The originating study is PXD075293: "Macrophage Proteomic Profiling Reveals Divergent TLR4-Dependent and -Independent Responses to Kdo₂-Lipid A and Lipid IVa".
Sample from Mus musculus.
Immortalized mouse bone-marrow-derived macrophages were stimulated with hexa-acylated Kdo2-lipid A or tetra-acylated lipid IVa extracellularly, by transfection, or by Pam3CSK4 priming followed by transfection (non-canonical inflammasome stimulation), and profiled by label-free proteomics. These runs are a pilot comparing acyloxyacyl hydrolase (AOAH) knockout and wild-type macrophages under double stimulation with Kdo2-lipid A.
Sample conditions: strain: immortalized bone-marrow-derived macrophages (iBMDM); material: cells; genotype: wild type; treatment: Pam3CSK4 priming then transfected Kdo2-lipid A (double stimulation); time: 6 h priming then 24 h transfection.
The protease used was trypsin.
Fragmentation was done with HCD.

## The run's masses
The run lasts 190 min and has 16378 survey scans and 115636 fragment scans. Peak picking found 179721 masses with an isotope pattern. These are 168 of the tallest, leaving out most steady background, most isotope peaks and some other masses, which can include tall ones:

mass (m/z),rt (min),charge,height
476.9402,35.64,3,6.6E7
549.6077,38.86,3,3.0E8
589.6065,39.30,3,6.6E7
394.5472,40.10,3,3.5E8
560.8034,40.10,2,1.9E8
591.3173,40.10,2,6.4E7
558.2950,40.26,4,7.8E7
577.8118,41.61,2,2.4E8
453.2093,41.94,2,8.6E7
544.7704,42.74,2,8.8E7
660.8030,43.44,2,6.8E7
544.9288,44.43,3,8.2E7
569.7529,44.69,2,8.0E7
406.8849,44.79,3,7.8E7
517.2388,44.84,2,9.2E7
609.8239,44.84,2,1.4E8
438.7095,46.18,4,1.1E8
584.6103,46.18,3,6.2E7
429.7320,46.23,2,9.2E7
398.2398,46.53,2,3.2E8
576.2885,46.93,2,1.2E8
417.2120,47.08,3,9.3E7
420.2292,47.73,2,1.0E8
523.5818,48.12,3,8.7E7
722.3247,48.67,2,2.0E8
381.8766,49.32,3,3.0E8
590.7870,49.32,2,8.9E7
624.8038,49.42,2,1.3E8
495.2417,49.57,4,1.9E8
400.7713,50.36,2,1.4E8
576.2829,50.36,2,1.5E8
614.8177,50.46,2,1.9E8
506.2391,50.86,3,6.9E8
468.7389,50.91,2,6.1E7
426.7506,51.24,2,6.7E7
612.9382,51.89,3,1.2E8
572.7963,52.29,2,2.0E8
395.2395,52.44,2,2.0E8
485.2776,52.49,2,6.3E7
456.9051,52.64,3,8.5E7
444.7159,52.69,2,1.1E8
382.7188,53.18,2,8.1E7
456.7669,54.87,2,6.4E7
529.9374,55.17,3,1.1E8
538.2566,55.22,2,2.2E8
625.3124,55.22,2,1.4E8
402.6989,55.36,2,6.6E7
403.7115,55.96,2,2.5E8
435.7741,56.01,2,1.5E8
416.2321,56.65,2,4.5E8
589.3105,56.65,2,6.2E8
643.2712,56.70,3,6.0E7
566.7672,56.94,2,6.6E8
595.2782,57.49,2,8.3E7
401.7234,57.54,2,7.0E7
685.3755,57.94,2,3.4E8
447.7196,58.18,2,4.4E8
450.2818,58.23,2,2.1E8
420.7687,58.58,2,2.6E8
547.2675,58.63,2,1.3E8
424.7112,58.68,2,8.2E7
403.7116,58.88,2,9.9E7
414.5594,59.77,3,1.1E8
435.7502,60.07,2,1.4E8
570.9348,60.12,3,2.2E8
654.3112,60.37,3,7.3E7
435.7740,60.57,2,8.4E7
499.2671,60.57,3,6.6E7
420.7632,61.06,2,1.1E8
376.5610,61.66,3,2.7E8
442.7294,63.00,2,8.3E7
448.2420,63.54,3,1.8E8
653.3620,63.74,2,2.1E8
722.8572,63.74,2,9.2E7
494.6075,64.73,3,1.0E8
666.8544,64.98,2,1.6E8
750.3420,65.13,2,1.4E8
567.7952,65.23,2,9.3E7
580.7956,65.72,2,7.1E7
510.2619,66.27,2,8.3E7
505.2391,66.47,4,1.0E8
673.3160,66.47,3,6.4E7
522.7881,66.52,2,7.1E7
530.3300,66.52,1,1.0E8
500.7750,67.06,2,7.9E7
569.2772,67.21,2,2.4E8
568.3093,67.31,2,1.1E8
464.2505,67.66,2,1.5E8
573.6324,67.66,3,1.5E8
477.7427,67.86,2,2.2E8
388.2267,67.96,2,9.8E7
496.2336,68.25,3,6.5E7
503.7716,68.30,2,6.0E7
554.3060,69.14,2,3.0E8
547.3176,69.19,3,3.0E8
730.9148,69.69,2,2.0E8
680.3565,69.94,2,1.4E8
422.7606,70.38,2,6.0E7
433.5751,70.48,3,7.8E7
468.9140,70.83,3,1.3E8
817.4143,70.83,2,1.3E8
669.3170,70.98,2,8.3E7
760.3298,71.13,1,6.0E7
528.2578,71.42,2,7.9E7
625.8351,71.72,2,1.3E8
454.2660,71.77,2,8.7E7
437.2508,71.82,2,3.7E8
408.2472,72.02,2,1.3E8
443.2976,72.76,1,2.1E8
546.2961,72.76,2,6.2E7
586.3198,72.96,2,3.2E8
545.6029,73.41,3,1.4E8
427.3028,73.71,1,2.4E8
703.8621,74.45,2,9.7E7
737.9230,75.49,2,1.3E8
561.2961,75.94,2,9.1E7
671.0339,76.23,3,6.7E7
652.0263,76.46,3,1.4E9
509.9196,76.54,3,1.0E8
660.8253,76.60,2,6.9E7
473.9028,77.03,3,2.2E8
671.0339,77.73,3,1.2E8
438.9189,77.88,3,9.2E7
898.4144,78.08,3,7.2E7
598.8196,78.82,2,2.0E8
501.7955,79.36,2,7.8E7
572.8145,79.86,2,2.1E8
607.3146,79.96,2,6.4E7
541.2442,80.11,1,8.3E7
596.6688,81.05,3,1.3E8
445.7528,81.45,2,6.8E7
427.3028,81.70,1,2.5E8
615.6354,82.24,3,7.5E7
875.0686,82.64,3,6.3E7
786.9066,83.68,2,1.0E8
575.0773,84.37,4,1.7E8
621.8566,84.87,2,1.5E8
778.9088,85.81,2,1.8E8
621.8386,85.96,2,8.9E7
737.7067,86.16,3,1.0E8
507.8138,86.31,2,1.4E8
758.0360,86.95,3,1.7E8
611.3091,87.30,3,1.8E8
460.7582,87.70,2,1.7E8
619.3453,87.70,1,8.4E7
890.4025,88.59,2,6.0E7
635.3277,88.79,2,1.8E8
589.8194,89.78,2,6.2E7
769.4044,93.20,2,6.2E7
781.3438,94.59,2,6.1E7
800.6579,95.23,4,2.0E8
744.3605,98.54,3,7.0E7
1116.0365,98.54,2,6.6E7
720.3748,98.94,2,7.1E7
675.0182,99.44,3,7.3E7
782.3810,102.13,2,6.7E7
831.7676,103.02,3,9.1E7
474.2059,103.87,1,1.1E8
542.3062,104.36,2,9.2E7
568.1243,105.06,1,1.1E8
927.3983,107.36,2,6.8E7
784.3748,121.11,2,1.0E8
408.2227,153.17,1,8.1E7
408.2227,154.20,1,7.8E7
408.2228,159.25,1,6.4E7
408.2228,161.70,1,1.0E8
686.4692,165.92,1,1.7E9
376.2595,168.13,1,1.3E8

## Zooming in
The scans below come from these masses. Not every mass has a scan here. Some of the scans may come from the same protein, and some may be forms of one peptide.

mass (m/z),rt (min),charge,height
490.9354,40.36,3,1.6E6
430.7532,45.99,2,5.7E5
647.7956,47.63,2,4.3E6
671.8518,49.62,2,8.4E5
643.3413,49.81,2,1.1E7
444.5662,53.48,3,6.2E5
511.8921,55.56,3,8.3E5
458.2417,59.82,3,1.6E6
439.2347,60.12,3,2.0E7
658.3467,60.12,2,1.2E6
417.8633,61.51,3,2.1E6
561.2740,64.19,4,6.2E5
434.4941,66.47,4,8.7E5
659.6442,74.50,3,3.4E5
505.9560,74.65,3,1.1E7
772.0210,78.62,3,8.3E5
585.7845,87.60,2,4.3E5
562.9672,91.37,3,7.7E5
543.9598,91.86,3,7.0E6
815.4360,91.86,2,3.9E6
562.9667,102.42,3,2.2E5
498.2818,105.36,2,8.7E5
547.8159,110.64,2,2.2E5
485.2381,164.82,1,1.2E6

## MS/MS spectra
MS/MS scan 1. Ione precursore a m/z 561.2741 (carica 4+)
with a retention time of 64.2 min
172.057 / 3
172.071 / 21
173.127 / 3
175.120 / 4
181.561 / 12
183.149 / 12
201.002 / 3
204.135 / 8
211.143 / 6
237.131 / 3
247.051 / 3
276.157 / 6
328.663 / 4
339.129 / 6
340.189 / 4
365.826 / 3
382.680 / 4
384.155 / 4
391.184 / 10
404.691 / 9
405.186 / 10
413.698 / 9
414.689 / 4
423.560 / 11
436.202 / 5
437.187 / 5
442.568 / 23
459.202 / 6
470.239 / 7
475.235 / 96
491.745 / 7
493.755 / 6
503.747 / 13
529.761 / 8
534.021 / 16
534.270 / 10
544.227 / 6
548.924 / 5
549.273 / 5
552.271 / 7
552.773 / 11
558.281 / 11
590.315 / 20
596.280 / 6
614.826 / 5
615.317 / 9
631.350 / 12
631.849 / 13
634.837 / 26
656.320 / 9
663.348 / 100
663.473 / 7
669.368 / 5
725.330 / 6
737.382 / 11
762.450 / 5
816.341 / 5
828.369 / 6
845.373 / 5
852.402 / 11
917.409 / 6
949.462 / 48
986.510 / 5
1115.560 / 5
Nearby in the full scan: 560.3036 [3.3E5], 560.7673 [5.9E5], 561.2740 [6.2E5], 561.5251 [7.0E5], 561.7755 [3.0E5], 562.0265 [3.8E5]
Annotation:
y5 669.368
y8 +GM[+15.9949]L 986.510
y8++ 493.755
y9 +E 1115.560
y9++ 558.281
y10++ +I 614.826
y11++ +P 663.348
y11+++ 442.568
b6 656.320
b6++ 328.663
b7 +C[+57.0215] 816.341
b8 +T 917.409
b8++ 459.202
y9-H2O++ 549.273
y11-CH4SO++ 631.350
internal-PIE 340.189
y11-CH4SO++ iso1 631.849
Matches:
1. VAHSFNC[+57.0215]TPIEGM[+15.9949]LSH[+57.0215]QLK (less likely, 25%)
2. VAHSFNC[+57.0215]TPIEGM[+15.9949]LSHQLK[+57.0215] (less likely, 15%)
3. something unlisted (about even, 60%)
The doubt is over which residue is modified.

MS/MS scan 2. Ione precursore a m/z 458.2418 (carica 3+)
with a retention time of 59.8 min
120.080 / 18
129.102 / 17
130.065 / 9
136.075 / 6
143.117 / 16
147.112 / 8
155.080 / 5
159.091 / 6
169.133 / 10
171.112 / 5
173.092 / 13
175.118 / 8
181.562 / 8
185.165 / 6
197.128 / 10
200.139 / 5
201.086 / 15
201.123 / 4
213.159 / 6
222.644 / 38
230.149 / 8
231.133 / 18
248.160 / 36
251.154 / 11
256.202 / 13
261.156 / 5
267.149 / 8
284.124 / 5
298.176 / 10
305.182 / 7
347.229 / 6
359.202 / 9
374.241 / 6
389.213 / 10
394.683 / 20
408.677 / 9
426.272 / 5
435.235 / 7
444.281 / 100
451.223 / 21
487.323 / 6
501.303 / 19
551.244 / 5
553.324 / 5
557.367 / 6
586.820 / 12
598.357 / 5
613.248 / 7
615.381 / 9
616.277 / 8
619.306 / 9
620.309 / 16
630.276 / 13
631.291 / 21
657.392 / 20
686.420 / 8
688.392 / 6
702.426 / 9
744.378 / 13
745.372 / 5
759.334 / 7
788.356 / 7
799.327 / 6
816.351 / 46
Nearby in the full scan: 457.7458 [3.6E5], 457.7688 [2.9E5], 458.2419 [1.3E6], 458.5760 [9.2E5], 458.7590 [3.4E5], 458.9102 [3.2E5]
Annotation:
y1 +K 147.112
y2 +T 248.160
y3 +V 347.229
y4 +P 444.281
y4++ 222.644
y5 +I 557.367
y9++ 586.820
b2 +AE 201.086
b5 +DK[+57.0215]E 630.276
b6 +W 816.351
b6++ 408.677
y1-H2O 129.102
y2-H2O 230.149
y2-NH3 231.133
y4-H2O 426.272
b5-NH3 613.248
b6-NH3 799.327
a2 173.092
a6 788.356
internal-PV-CO 169.133
internal-PV 197.128
internal-VT 201.123
internal-PVT 298.176
immonium W 159.091
Matches:
1. AEDK[+57.0215]EWIPVTK (less likely, 35%)
2. AEDKE[+57.0215]WIPVTK (less likely, 20%)
3. AED[+57.0215]KEWIPVTK (less likely, 15%)
4. something unlisted (less likely, 30%)
The doubt is over which residue is modified.

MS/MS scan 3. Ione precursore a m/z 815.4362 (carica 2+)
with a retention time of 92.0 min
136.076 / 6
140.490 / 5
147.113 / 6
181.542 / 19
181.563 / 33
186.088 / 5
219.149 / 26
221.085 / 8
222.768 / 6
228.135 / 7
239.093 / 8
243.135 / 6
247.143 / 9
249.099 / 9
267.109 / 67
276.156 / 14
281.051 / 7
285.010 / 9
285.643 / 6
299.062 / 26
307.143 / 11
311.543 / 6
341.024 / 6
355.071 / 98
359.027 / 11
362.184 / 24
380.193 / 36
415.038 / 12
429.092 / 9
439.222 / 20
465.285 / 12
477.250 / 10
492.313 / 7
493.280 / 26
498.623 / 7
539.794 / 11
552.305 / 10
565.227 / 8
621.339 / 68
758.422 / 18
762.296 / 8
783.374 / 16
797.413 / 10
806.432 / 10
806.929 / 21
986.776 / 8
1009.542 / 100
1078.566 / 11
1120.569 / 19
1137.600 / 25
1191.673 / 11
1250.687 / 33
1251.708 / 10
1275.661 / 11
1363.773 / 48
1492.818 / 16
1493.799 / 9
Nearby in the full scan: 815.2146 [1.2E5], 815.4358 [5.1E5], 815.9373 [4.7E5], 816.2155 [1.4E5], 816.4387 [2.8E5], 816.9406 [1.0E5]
Annotation:
y1 +K 147.113
y2 +E 276.156
y3 +Y 439.222
y4 +L 552.305
y8 1009.542
y9 +Q 1137.600
y10 +L 1250.687
y11 +L 1363.773
y12 +E 1492.818
b2 +HE 267.109
b3 +L 380.193
b4 +L 493.280
b5 +Q 621.339
b9 1078.566
b9++ 539.794
b10 +L 1191.673
y9-NH3 1120.569
b2-H2O 249.099
b3-H2O 362.184
a4 465.285
prec-H2O++ 806.432
prec-NH3++ 806.929
internal-EL 243.135
immonium Y 136.076
Matches:
1. HELLQPFNVLYEK (almost certain, 99%)

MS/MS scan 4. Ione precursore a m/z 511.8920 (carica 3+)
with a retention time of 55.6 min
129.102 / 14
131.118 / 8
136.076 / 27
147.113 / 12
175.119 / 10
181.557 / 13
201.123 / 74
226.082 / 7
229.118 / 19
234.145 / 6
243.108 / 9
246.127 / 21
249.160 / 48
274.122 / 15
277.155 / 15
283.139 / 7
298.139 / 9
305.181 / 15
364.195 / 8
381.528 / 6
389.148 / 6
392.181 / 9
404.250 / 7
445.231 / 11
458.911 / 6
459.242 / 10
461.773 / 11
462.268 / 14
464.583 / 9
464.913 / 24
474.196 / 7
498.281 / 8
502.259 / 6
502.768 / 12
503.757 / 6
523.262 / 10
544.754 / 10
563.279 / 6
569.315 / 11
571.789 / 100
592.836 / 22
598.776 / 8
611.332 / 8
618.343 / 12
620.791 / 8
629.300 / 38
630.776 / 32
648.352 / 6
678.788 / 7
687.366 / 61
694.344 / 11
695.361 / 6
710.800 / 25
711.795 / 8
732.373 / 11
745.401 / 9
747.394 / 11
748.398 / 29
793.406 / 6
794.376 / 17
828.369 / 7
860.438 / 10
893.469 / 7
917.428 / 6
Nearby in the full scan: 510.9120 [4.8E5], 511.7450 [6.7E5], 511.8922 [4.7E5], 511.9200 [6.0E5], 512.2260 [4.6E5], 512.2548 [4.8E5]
Annotation:
y1 +R 175.119
y6 828.369
y8++ +LM[+15.9949] 544.754
y10++ +GD 630.776
y11++ +C[+57.0215] 710.800
y11+++ 474.196
b2 +LC[+57.0215] 274.122
y10-CH4SO++ 598.776
y11-CH4SO++ 678.788
a2 246.127
Matches:
1. LC[+57.0215]GDLM[+15.9949]NC[+57.0215]LHER (highly likely, 90%)
Likely co-fragmented peptide: LYDPGQQYASHVR (3+, m/z 511.92): b2 277.155, b3 392.181, y4 498.281, y5 569.315, y6 732.373, y7 860.438

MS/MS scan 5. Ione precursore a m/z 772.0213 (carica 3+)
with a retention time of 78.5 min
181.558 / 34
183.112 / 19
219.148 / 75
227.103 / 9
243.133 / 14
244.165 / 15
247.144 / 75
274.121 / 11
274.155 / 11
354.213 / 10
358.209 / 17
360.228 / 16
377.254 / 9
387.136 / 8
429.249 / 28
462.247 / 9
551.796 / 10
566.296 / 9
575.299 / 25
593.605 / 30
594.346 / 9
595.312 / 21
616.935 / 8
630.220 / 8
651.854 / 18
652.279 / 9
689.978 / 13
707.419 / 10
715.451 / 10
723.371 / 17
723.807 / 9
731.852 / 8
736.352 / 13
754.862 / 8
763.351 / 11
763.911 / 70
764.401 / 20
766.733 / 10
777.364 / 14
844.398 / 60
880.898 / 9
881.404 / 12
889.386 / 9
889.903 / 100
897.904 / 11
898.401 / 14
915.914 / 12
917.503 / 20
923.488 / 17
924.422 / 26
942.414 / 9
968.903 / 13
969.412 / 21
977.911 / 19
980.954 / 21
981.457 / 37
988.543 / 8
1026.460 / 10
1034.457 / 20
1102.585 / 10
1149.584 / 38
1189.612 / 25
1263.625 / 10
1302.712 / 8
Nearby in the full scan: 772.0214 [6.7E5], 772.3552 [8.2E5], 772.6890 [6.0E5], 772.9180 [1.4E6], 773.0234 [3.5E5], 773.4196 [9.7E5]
Annotation:
y2 +PK 244.165
y3 +N 358.209
y5 +HV 594.346
y6 +L 707.419
y6++ 354.213
y8 +TD 923.488
y8++ 462.247
y10 +PE 1149.584
y10++ 575.299
y11 +N 1263.625
y15++ 897.904
y16++ +C[+57.0215] 977.911
y16+++ 652.279
y17++ +L 1034.457
y17+++ 689.978
b2 +FV 247.144
b3 +L 360.228
y10-H2O++ 566.296
y15-NH3++ 889.386
y16-H2O++ 968.903
y16-NH3++ 969.412
a2 219.148
y15++ iso1 898.401
Matches:
1. FVLC[+57.0215]P[+15.9949]EC[+57.0215]ENPETDLHVNPK (more likely than not, 70%)
2. something unlisted (less likely, 30%)

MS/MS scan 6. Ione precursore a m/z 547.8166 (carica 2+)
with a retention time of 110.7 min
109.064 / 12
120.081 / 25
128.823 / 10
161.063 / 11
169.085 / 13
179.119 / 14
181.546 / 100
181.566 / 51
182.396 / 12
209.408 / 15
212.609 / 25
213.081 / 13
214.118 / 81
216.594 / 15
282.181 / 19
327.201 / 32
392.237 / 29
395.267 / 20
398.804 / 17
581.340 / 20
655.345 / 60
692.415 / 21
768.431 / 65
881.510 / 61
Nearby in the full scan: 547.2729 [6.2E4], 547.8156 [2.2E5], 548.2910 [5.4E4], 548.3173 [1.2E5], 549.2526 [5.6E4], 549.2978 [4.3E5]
Annotation:
y5 655.345
y6 +L 768.431
y7 +I 881.510
b2 +VN 214.118
b3 +I 327.201
immonium F 120.081
Matches:
1. VNILFDFVK (highly likely, 90%)

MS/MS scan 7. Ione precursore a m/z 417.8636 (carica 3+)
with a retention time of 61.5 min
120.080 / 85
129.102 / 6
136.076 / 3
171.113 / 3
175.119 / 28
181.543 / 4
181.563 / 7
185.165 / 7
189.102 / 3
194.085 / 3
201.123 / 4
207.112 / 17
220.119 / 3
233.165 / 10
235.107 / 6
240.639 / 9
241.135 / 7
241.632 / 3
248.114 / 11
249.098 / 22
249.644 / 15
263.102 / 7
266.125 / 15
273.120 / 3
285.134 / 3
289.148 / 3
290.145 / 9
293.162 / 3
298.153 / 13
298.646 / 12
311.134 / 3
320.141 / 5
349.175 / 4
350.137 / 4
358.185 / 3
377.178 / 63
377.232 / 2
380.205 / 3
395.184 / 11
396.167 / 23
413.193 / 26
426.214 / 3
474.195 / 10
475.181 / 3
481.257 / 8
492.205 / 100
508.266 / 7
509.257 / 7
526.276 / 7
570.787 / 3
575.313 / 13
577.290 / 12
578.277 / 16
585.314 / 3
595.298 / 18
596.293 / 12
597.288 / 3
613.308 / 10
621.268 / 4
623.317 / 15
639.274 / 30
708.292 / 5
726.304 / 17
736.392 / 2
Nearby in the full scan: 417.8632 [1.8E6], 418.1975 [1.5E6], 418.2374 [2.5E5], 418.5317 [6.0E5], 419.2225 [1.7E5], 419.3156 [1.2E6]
Annotation:
y1 +R 175.119
y2 +D 290.145
y3 +S 377.178
y4 +D 492.205
y5 +F 639.274
y5++ 320.141
y6 +S 726.304
b2 +QH 266.125
b3 +F 413.193
b4 +I 526.276
b5 +S 613.308
y2-NH3 273.120
y4-H2O 474.195
y4-NH3 475.181
y5-H2O 621.268
y5-H2O++ 311.134
y6-H2O 708.292
b2-H2O 248.114
b2-NH3 249.098
b3-H2O 395.184
b3-NH3 396.167
b4-H2O 508.266
b5-H2O 595.298
b5-H2O++ 298.153
b5-NH3++ 298.646
a5 585.314
internal-IS 201.123
internal-SF-CO 207.112
internal-SF 235.107
internal-FD 263.102
internal-HF 285.134
internal-SFD 350.137
immonium F 120.080
Matches:
1. QHFISFDSDR (almost certain, 99%)

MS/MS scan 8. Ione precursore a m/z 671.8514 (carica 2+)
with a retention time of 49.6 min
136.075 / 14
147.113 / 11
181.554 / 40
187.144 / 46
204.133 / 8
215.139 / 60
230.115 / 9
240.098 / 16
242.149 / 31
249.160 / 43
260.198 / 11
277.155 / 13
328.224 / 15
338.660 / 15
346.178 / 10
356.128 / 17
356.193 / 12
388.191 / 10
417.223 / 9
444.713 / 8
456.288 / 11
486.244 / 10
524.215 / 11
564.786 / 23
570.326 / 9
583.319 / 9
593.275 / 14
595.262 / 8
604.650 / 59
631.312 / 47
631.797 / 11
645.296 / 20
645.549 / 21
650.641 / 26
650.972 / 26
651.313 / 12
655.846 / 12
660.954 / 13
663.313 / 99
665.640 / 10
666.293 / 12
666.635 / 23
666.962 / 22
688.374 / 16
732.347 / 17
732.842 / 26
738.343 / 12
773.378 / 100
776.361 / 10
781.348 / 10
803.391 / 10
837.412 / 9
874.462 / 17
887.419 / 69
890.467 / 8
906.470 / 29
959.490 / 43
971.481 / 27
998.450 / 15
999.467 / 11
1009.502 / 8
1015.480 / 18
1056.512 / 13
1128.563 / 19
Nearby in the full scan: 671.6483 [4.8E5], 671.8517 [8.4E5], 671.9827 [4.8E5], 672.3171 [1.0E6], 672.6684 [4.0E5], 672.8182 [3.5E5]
Annotation:
y1 +K 147.113
y6 773.378
y7 +N 887.419
y8 +Q 1015.480
y9 +I 1128.563
y9++ 564.786
b2 +TI 215.139
b3 +I 328.224
b4 +Q 456.288
b5 +N 570.326
y8-NH3 998.450
a2 187.144
internal-IQN 356.193
Matches:
1. TIIQNPTD[+57.0215]QQK (about even, 50%)
2. TIIQNPTDQQK[+57.0215] (less likely, 15%)
3. something unlisted (less likely, 35%)
The doubt is over which residue is modified.

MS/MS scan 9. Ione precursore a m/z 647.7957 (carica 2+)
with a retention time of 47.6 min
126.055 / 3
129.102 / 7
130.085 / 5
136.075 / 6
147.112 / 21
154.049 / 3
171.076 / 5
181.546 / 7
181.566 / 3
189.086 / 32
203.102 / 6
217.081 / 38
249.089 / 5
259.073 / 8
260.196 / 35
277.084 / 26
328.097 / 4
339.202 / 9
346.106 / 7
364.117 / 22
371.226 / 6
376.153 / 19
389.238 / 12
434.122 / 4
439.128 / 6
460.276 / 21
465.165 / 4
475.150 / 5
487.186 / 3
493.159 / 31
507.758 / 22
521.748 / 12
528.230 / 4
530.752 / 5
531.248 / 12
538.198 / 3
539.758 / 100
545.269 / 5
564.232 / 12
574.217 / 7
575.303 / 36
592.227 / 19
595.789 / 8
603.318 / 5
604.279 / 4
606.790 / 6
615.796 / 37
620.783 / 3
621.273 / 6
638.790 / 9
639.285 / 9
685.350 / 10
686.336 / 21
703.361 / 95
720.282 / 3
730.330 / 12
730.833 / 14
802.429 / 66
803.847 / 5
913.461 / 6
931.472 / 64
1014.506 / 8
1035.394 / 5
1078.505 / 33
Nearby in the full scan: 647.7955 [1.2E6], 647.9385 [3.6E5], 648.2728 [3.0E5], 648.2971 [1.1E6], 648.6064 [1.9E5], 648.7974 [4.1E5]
Annotation:
y1 +K 147.112
y2 +L 260.196
y3 +E 389.238
y4 +A 460.276
y5 +D 575.303
y6 +Q 703.361
y7 +V 802.429
y8 +E 931.472
y9 +M[+15.9949] 1078.505
y9++ 539.758
y10++ +E 604.279
b2 +SE 217.081
b3 +M[+15.9949] 364.117
b4 +E 493.159
b5 +V 592.227
b6 +Q 720.282
b9 +DAE 1035.394
y1-H2O 129.102
y1-NH3 130.085
y3-H2O 371.226
y6-H2O 685.350
y6-NH3 686.336
y8-H2O 913.461
y9-CH4SO 1014.506
y9-CH4SO++ 507.758
y9-H2O++ 530.752
y9-NH3++ 531.248
b3-H2O 346.106
b4-H2O 475.150
b5-CH4SO 528.230
b5-H2O 574.217
a2 189.086
a4 465.165
a5 564.232
prec-CH4SO++ 615.796
prec-H2O++ 638.790
prec-NH3++ 639.285
internal-EM[+15.9949]-CO 249.089
internal-EM[+15.9949]-H2O 259.073
internal-EM[+15.9949] 277.084
internal-M[+15.9949]EV 376.153
Matches:
1. SEM[+15.9949]EVQDAELK (almost certain, 99%)

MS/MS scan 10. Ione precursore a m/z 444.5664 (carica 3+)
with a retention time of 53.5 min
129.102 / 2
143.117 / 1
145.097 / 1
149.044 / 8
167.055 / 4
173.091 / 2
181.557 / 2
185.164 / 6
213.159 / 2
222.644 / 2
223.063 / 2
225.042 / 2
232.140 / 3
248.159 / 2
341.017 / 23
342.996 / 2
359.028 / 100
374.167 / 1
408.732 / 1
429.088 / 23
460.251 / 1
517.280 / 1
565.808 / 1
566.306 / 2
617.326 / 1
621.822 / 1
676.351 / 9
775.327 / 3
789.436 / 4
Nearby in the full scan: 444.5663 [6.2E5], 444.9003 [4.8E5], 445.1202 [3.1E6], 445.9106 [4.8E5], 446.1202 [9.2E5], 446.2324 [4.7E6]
Annotation:
y2 +TK 248.159
y4++ +PV 222.644
y9++ 566.306
b6 775.327
y1-H2O 129.102
y10-H2O++ 621.822
a2 173.091
Matches:
1. AEDKEW[+15.9949]IPVTK (less likely, 35%)
2. something unlisted (more likely than not, 65%)

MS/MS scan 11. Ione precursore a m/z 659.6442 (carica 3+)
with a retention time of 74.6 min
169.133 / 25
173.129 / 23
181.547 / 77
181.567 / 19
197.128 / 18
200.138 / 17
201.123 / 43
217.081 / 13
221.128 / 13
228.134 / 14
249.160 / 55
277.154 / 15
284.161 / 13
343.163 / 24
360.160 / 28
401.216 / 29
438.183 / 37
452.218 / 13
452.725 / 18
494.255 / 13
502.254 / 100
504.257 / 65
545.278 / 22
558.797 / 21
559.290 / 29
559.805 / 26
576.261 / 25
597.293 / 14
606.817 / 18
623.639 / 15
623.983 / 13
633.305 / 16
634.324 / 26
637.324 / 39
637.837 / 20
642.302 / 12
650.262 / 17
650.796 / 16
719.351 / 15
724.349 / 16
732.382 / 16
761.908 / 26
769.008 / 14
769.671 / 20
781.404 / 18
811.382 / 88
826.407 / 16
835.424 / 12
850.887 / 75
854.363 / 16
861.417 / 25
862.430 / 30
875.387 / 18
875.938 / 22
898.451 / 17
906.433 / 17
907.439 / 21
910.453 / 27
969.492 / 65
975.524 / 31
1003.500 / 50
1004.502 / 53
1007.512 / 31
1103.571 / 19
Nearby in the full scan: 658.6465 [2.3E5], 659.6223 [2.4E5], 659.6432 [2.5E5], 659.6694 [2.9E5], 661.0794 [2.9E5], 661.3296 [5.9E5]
Annotation:
y3 +PER 401.216
y7++ 438.183
y9++ +LY 576.261
y15++ 850.887
y16++ +I 907.439
b2 +YI 277.154
b8 826.407
a2 249.160
Matches:
1. YIANLGHGLYPDM[+15.9949]DPER (highly likely, 90%)
Likely co-fragmented peptide: LWAHVYAGAPVSSPEYTK (3+, m/z 659.34): y5 637.324, y7 811.382, y8 910.453, b9 969.492, y9 1007.512

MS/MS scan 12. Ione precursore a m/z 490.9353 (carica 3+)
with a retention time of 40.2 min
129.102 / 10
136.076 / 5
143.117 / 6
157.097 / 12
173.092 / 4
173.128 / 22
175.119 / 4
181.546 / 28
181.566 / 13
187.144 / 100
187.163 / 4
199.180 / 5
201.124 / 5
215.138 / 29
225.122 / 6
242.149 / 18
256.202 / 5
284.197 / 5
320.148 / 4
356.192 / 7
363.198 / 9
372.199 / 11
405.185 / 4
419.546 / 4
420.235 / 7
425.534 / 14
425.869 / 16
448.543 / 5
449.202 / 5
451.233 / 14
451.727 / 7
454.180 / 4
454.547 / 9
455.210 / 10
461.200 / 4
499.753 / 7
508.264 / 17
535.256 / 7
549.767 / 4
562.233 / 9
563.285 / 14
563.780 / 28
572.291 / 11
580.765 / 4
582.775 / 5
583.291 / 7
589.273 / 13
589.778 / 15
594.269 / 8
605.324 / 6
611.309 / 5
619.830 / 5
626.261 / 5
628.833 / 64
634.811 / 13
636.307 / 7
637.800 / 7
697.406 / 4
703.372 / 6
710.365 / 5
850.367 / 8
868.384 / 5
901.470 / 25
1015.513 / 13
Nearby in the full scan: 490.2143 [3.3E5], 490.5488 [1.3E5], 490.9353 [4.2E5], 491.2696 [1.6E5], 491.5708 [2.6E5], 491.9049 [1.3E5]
Annotation:
y5 703.372
y7 +PT 901.470
y8 +N 1015.513
y8++ 508.264
y9++ +Q 572.291
y10++ +I 628.833
b2 +TI 215.138
y1-H2O 129.102
y9-H2O++ 563.285
y9-NH3++ 563.780
y10-H2O++ 619.830
a2 187.144
internal-IQ 242.149
internal-IQN 356.192
Matches:
1. TIIQNPTDQQK[+57.0215]K (less likely, 25%)
2. TIIQNPTD[+57.0215]QQKK (less likely, 10%)
3. something unlisted (more likely than not, 65%)
The doubt is over which residue is modified.

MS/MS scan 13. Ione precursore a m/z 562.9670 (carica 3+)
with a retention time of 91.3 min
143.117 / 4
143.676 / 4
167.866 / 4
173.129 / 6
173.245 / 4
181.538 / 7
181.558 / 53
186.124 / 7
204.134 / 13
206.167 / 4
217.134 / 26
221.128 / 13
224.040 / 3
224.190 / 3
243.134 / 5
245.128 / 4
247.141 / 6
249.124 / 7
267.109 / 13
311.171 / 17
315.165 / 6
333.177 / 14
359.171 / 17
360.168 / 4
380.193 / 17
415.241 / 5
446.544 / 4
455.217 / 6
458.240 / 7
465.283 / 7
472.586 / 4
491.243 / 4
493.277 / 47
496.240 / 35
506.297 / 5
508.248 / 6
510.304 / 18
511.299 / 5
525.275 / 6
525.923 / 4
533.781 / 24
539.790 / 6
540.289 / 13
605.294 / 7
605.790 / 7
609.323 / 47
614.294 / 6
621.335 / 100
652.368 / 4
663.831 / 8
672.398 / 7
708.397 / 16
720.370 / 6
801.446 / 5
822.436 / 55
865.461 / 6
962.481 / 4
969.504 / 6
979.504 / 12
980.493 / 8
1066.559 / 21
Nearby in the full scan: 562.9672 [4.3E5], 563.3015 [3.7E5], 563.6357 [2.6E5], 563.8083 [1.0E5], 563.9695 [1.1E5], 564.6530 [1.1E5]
Against scan 3, the neutral mass is about 57.02 Da heavier. The peaks in common include scan 3's b2, b3, b4, b5 and b9++. Shifted by that mass: scan 3's y1 to 204.134, y2 to 333.177, y3 to 496.240, y4 to 609.323, y8 to 1066.559.
Annotation:
y1 +K[+57.0215] 204.134
y2 +E 333.177
y3 +Y 496.240
y4 +L 609.323
y5 +V 708.397
y6 +N 822.436
y7 +F 969.504
y8 +P 1066.559
y8++ 533.781
b2 +HE 267.109
b3 +L 380.193
b4 +L 493.277
b4++ 247.141
b5 +Q 621.335
b5++ 311.171
b7 +PF 865.461
b8 +N 979.504
b9++ +V 539.790
y1-H2O 186.124
y2-H2O 315.165
b8-NH3 962.481
a4 465.283
internal-PF-CO 217.134
internal-EL 243.134
internal-PF 245.128
internal-PFN 359.171
internal-PFNV 458.240
Matches:
1. HELLQPFNVLYEK[+57.0215] (more likely than not, 75%)
2. something unlisted (less likely, 25%)

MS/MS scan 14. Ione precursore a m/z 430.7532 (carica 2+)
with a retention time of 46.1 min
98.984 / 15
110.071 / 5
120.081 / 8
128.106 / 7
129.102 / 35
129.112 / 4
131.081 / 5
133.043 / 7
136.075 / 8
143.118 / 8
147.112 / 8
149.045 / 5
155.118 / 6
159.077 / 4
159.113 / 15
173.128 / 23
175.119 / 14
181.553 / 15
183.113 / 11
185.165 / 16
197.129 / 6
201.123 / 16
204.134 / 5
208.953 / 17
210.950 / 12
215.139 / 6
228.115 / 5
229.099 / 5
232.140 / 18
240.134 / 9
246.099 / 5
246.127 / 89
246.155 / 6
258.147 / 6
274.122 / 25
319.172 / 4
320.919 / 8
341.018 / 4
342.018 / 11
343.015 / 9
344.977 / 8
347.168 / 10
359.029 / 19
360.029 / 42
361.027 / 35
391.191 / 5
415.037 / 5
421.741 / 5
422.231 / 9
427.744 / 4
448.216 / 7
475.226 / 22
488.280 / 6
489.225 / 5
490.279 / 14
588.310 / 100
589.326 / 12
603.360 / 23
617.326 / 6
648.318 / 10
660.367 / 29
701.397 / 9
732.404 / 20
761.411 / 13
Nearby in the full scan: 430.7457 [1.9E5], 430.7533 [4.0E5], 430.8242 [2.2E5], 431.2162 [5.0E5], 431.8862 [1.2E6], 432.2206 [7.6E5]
Annotation:
y1 +R 175.119
y4 +AFP 490.279
y5 +I 603.360
y6 +E 732.404
b2 +KE 258.147
b5 +IAF 589.326
b2-H2O 240.134
prec-H2O++ 421.741
immonium F 120.081
immonium R 129.112
Matches:
1. KEIAFPR (more likely than not, 80%)
2. something unlisted (less likely, 20%)

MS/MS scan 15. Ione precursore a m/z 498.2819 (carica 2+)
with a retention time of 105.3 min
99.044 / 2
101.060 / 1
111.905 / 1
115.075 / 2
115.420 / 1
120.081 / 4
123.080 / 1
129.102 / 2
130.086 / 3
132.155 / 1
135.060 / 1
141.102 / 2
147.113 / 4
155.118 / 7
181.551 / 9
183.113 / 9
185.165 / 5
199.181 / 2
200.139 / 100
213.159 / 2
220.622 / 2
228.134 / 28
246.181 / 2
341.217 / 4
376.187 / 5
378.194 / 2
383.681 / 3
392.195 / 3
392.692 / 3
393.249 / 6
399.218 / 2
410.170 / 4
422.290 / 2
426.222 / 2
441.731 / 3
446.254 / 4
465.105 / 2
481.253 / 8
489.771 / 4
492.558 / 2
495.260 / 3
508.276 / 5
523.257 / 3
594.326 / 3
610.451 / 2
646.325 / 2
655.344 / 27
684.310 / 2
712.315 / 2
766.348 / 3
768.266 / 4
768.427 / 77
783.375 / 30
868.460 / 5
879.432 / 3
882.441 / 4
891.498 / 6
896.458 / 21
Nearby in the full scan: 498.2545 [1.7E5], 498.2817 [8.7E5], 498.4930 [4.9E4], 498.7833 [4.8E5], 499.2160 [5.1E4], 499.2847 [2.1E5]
Relative to scan 6, this peptide measures about 99.07 Da lighter. Shared peaks include that scan's y5 and y6. Shifted by that mass: that scan's b3 to 228.134 (b2 here).
Annotation:
y1 +K 147.113
y2 +V 246.181
y3 +F 393.249
y4 +D 508.276
y5 +F 655.344
y6 +L 768.427
b2 +NI 228.134
b3 +L 341.217
y1-H2O 129.102
y1-NH3 130.086
a2 200.139
prec-NH3++ 489.771
internal-LFD 376.187
internal-FDF 410.170
internal-LFDF 523.257
immonium F 120.081
Matches:
1. NILFDFVK (almost certain, 99%)

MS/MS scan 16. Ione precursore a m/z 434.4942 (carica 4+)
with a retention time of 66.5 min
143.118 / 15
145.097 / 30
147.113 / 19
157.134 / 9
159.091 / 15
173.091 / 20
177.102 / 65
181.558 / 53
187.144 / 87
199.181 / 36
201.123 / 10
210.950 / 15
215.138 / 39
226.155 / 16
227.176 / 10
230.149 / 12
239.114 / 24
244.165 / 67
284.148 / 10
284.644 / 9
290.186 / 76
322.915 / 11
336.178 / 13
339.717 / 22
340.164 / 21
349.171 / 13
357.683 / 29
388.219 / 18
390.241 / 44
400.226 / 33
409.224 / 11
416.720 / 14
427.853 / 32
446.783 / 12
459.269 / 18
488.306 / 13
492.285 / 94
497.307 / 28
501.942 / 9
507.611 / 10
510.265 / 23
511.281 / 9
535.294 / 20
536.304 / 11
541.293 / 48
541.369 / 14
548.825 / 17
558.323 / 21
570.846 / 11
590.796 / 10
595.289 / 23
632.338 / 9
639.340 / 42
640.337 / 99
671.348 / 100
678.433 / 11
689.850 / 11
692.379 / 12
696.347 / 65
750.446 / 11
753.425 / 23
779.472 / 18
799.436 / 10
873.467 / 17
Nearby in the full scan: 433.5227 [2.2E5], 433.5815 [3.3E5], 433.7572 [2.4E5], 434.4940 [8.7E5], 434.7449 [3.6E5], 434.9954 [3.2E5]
Annotation:
y1 +K 147.113
y2 +P 244.165
y5 +VVV 541.369
y6 +H 678.433
y6++ 339.717
y7 +T 779.472
y7++ 390.241
y8++ +I 446.783
y9++ +T 497.307
y10++ +F 570.846
y12++ +NE 692.379
y13+++ +H 507.611
y14+++ +T 541.293
b2 +LT 215.138
y2-H2O 226.155
y9-H2O++ 488.306
a2 187.144
Matches:
1. LTHNEFTITHVVVPK (almost certain, 99%)

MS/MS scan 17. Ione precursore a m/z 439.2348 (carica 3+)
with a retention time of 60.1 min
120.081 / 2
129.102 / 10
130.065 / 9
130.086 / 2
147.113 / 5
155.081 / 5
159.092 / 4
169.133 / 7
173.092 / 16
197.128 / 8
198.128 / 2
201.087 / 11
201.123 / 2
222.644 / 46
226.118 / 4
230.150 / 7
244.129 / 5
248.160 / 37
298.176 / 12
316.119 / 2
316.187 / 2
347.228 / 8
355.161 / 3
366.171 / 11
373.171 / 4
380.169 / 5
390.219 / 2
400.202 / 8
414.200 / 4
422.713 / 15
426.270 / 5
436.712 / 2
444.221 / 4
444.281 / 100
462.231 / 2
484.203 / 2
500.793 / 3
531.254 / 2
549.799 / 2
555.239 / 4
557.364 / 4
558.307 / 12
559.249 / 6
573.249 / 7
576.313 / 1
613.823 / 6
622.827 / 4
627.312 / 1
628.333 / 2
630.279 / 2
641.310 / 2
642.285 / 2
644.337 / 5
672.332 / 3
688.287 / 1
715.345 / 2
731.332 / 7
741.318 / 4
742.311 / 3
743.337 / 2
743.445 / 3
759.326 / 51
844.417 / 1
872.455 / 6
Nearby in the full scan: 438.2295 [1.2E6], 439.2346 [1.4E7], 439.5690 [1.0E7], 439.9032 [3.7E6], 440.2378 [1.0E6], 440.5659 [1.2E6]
Annotation:
y1 +K 147.113
y2 +T 248.160
y3 +V 347.228
y4 +P 444.281
y4++ 222.644
y5 +I 557.364
y6 +W 743.445
y8++ +KE 500.793
y9++ +D 558.307
y10++ +E 622.827
b2 +AE 201.087
b5 +DKE 573.249
b6 +W 759.326
b6++ 380.169
b7++ +I 436.712
y1-H2O 129.102
y1-NH3 130.086
y2-H2O 230.150
y4-H2O 426.270
y9-NH3++ 549.799
y10-H2O++ 613.823
b5-H2O 555.239
b6-H2O 741.318
b6-NH3 742.311
a2 173.092
a6 731.332
internal-PV-CO 169.133
internal-PV 197.128
internal-VT 201.123
internal-DK 244.129
internal-PVT 298.176
internal-EDK-H2O 355.161
internal-EDK 373.171
internal-KEW 444.221
internal-DKEW 559.249
immonium W 159.092
Matches:
1. AEDKEWIPVTK (almost certain, 99%)

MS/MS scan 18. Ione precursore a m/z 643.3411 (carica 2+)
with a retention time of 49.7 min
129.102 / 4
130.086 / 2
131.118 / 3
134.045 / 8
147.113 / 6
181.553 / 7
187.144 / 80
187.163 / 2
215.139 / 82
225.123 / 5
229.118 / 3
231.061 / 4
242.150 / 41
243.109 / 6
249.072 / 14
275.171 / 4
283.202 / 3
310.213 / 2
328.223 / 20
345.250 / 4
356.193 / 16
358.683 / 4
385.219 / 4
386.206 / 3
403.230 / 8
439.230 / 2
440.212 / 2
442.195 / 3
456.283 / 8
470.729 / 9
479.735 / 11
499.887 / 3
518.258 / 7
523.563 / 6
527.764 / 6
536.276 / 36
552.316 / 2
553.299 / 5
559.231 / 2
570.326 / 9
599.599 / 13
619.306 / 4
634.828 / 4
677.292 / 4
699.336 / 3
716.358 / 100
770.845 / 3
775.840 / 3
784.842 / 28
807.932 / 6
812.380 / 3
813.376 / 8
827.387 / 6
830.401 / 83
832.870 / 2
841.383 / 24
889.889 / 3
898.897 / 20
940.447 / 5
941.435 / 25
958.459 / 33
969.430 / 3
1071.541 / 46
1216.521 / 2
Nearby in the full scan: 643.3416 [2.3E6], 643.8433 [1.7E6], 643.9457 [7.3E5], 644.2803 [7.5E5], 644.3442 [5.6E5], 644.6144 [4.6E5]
Annotation:
y1 +K 147.113
y2 +Q 275.171
y3 +Q 403.230
y4 +D 518.258
y5 +T 619.306
y6 +P 716.358
y6++ 358.683
y7 +N 830.401
y8 +Q 958.459
y8++ 479.735
y9 +I 1071.541
y9++ 536.276
b2 +TI 215.139
b3 +I 328.223
b4 +Q 456.283
b5 +N 570.326
y1-H2O 129.102
y1-NH3 130.086
y3-H2O 385.219
y3-NH3 386.206
y6-NH3 699.336
y7-NH3 813.376
y8-H2O 940.447
y8-NH3 941.435
y8-H2O++ 470.729
y9-NH3++ 527.764
b3-H2O 310.213
b5-H2O 552.316
b5-NH3 553.299
a2 187.144
prec-NH3++ 634.828
internal-IQ 242.150
internal-QN 243.109
internal-IQN 356.193
internal-PTDQ 442.195
Matches:
1. TIIQNPTDQQK (almost certain, 99%)

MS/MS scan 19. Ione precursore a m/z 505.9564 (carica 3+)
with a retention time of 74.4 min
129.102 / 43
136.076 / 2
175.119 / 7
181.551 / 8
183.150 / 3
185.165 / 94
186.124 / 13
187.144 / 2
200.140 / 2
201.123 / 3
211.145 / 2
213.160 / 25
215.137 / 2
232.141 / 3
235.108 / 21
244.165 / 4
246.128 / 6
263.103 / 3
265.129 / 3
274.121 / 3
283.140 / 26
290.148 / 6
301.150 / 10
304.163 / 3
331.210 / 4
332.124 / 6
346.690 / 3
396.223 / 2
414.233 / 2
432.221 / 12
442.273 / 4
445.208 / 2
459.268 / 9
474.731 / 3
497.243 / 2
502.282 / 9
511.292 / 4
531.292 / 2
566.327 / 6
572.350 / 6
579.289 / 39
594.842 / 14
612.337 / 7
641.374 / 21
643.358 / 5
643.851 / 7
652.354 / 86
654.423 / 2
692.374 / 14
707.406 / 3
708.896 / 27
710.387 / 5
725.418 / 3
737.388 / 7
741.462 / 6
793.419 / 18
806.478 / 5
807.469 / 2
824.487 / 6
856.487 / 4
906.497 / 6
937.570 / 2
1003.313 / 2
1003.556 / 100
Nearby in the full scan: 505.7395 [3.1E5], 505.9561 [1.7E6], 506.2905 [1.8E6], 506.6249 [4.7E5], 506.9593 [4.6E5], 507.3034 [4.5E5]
Annotation:
y1 +R 175.119
y2 +E 304.163
y3 +Q 432.221
y4 +F 579.289
y4++ 290.148
y5 +I 692.374
y5++ 346.690
y6++ +V 396.223
y11++ 643.851
b7 725.418
b8 +V 824.487
b9 +I 937.570
b7-H2O 707.406
b8-H2O 806.478
b8-NH3 807.469
Matches:
1. TKDGLIPVIFQER (about even, 40%)
2. TKDGLIVPIFQER (less likely, 35%)
3. something unlisted (less likely, 25%)
Two adjacent residues could be the other way round.

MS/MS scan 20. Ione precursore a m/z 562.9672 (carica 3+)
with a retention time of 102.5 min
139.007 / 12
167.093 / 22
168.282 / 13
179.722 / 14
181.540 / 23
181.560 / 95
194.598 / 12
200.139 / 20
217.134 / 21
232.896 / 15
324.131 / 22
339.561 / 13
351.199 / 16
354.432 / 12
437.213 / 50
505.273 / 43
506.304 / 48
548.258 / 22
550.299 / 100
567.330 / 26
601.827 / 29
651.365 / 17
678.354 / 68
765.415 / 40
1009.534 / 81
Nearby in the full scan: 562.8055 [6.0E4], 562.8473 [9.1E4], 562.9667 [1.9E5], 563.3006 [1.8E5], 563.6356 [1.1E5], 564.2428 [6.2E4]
Compared with scan 3, the neutral mass is about 57.02 Da heavier. The peaks in common include that scan's y8. Shifted by that mass: that scan's b2 to 324.131, b3 to 437.213, b4 to 550.299, b5 to 678.354.
Annotation:
y5 651.365
y6 +N 765.415
y8 +PF 1009.534
y8++ 505.273
b2 +[+57.0215]-HE 324.131
b3 +L 437.213
b4 +L 550.299
b5 +Q 678.354
a1 167.093
Matches:
1. [+57.0215]-HELLQPFNVLYEK (about even, 60%)
2. H[+57.0215]ELLQPFNVLYEK (less likely, 10%)
3. HE[+57.0215]LLQPFNVLYEK (less likely, 5%)
4. something unlisted (less likely, 25%)
The doubt is over which residue is modified.

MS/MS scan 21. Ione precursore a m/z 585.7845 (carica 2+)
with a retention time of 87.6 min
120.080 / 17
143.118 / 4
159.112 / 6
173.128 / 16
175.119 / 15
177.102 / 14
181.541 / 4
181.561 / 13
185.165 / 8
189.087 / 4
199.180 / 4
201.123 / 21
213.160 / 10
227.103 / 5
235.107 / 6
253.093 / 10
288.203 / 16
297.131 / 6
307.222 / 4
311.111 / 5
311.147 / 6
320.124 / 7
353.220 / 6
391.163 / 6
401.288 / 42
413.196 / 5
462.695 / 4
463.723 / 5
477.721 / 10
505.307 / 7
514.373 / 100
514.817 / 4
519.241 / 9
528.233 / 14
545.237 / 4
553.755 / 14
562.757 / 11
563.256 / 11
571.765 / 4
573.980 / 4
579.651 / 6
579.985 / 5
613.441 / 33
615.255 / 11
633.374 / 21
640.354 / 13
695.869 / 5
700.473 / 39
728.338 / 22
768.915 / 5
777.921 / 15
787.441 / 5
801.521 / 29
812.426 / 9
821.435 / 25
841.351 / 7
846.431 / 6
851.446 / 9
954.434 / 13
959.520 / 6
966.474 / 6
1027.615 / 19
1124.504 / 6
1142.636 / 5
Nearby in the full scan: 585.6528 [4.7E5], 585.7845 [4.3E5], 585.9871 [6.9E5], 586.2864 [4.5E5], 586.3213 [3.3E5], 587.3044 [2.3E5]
Annotation:
y1 +R 175.119
y2 +L 288.203
y5 +PFT 633.374
y7 +AM[+15.9949] 851.446
y8 +D 966.474
b2 +[+57.0215]-FD 320.124
b3 +A 391.163
y7-CH4SO 787.441
a1 177.102
immonium F 120.080
Matches:
1. [+57.0215]-FDAM[+15.9949]PFTLR (less likely, 35%)
2. something unlisted (more likely than not, 65%)

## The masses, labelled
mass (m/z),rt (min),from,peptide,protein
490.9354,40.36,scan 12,TIIQNPTDQQK[+57.0215]K (only a guess),"Pa2g4, if the peptide is right"
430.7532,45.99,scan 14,KEIAFPR (uncertain),"Stambpl1, if the peptide is right"
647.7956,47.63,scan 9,SEM[+15.9949]EVQDAELK,Pa2g4
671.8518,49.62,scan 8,TIIQNPTD[+57.0215]QQK (only a guess),"Pa2g4, if the peptide is right"
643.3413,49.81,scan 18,TIIQNPTDQQK,Pa2g4
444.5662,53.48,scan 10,AEDKEW[+15.9949]IPVTK (only a guess),"Rps2, if the peptide is right"
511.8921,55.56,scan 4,LC[+57.0215]GDLM[+15.9949]NC[+57.0215]LHER,Pacsin2
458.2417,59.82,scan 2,AEDK[+57.0215]EWIPVTK (only a guess),"Rps2, if the peptide is right"
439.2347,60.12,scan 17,AEDKEWIPVTK,Rps2
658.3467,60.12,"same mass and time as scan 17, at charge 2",AEDKEWIPVTK,Rps2
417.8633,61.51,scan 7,QHFISFDSDR,Sri
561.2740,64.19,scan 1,VAHSFNC[+57.0215]TPIEGM[+15.9949]LSH[+57.0215]QLK (only a guess),"Pa2g4, if the peptide is right"
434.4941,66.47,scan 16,LTHNEFTITHVVVPK,Stambpl1
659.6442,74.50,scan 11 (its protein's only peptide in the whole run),YIANLGHGLYPDM[+15.9949]DPER,Urod (rests on one peptide)
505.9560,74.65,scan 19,TKDGLIPVIFQER (only a guess),-
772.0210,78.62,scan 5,FVLC[+57.0215]P[+15.9949]EC[+57.0215]ENPETDLHVNPK (uncertain),"Eif5, if the peptide is right"
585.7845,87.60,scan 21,[+57.0215]-FDAM[+15.9949]PFTLR (only a guess),"Pa2g4, if the peptide is right"
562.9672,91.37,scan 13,HELLQPFNVLYEK[+57.0215] (uncertain),"Pa2g4, if the peptide is right"
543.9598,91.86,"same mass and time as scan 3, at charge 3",HELLQPFNVLYEK,Pa2g4
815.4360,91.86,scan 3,HELLQPFNVLYEK,Pa2g4
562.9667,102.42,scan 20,[+57.0215]-HELLQPFNVLYEK (uncertain),"Pa2g4, if the peptide is right"
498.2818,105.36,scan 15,NILFDFVK,Eif5
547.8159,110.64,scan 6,VNILFDFVK,Eif5
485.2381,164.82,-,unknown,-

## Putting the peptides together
- Scans 3, 9 and 18: 3 peptides of Proliferation-associated protein 2G4 (Pa2g4, P50580). These scans cover residues 200-210, 299-311 and 345-355 of its 394 residues. Scans 1, 8, 12, 13, 20 and 21 may belong here too.
- Scans 6 and 15: 2 peptides of Eukaryotic translation initiation factor 5 (Eif5, P59325). These scans cover residues 238-246 of its 429 residues. Scan 5 may belong here too.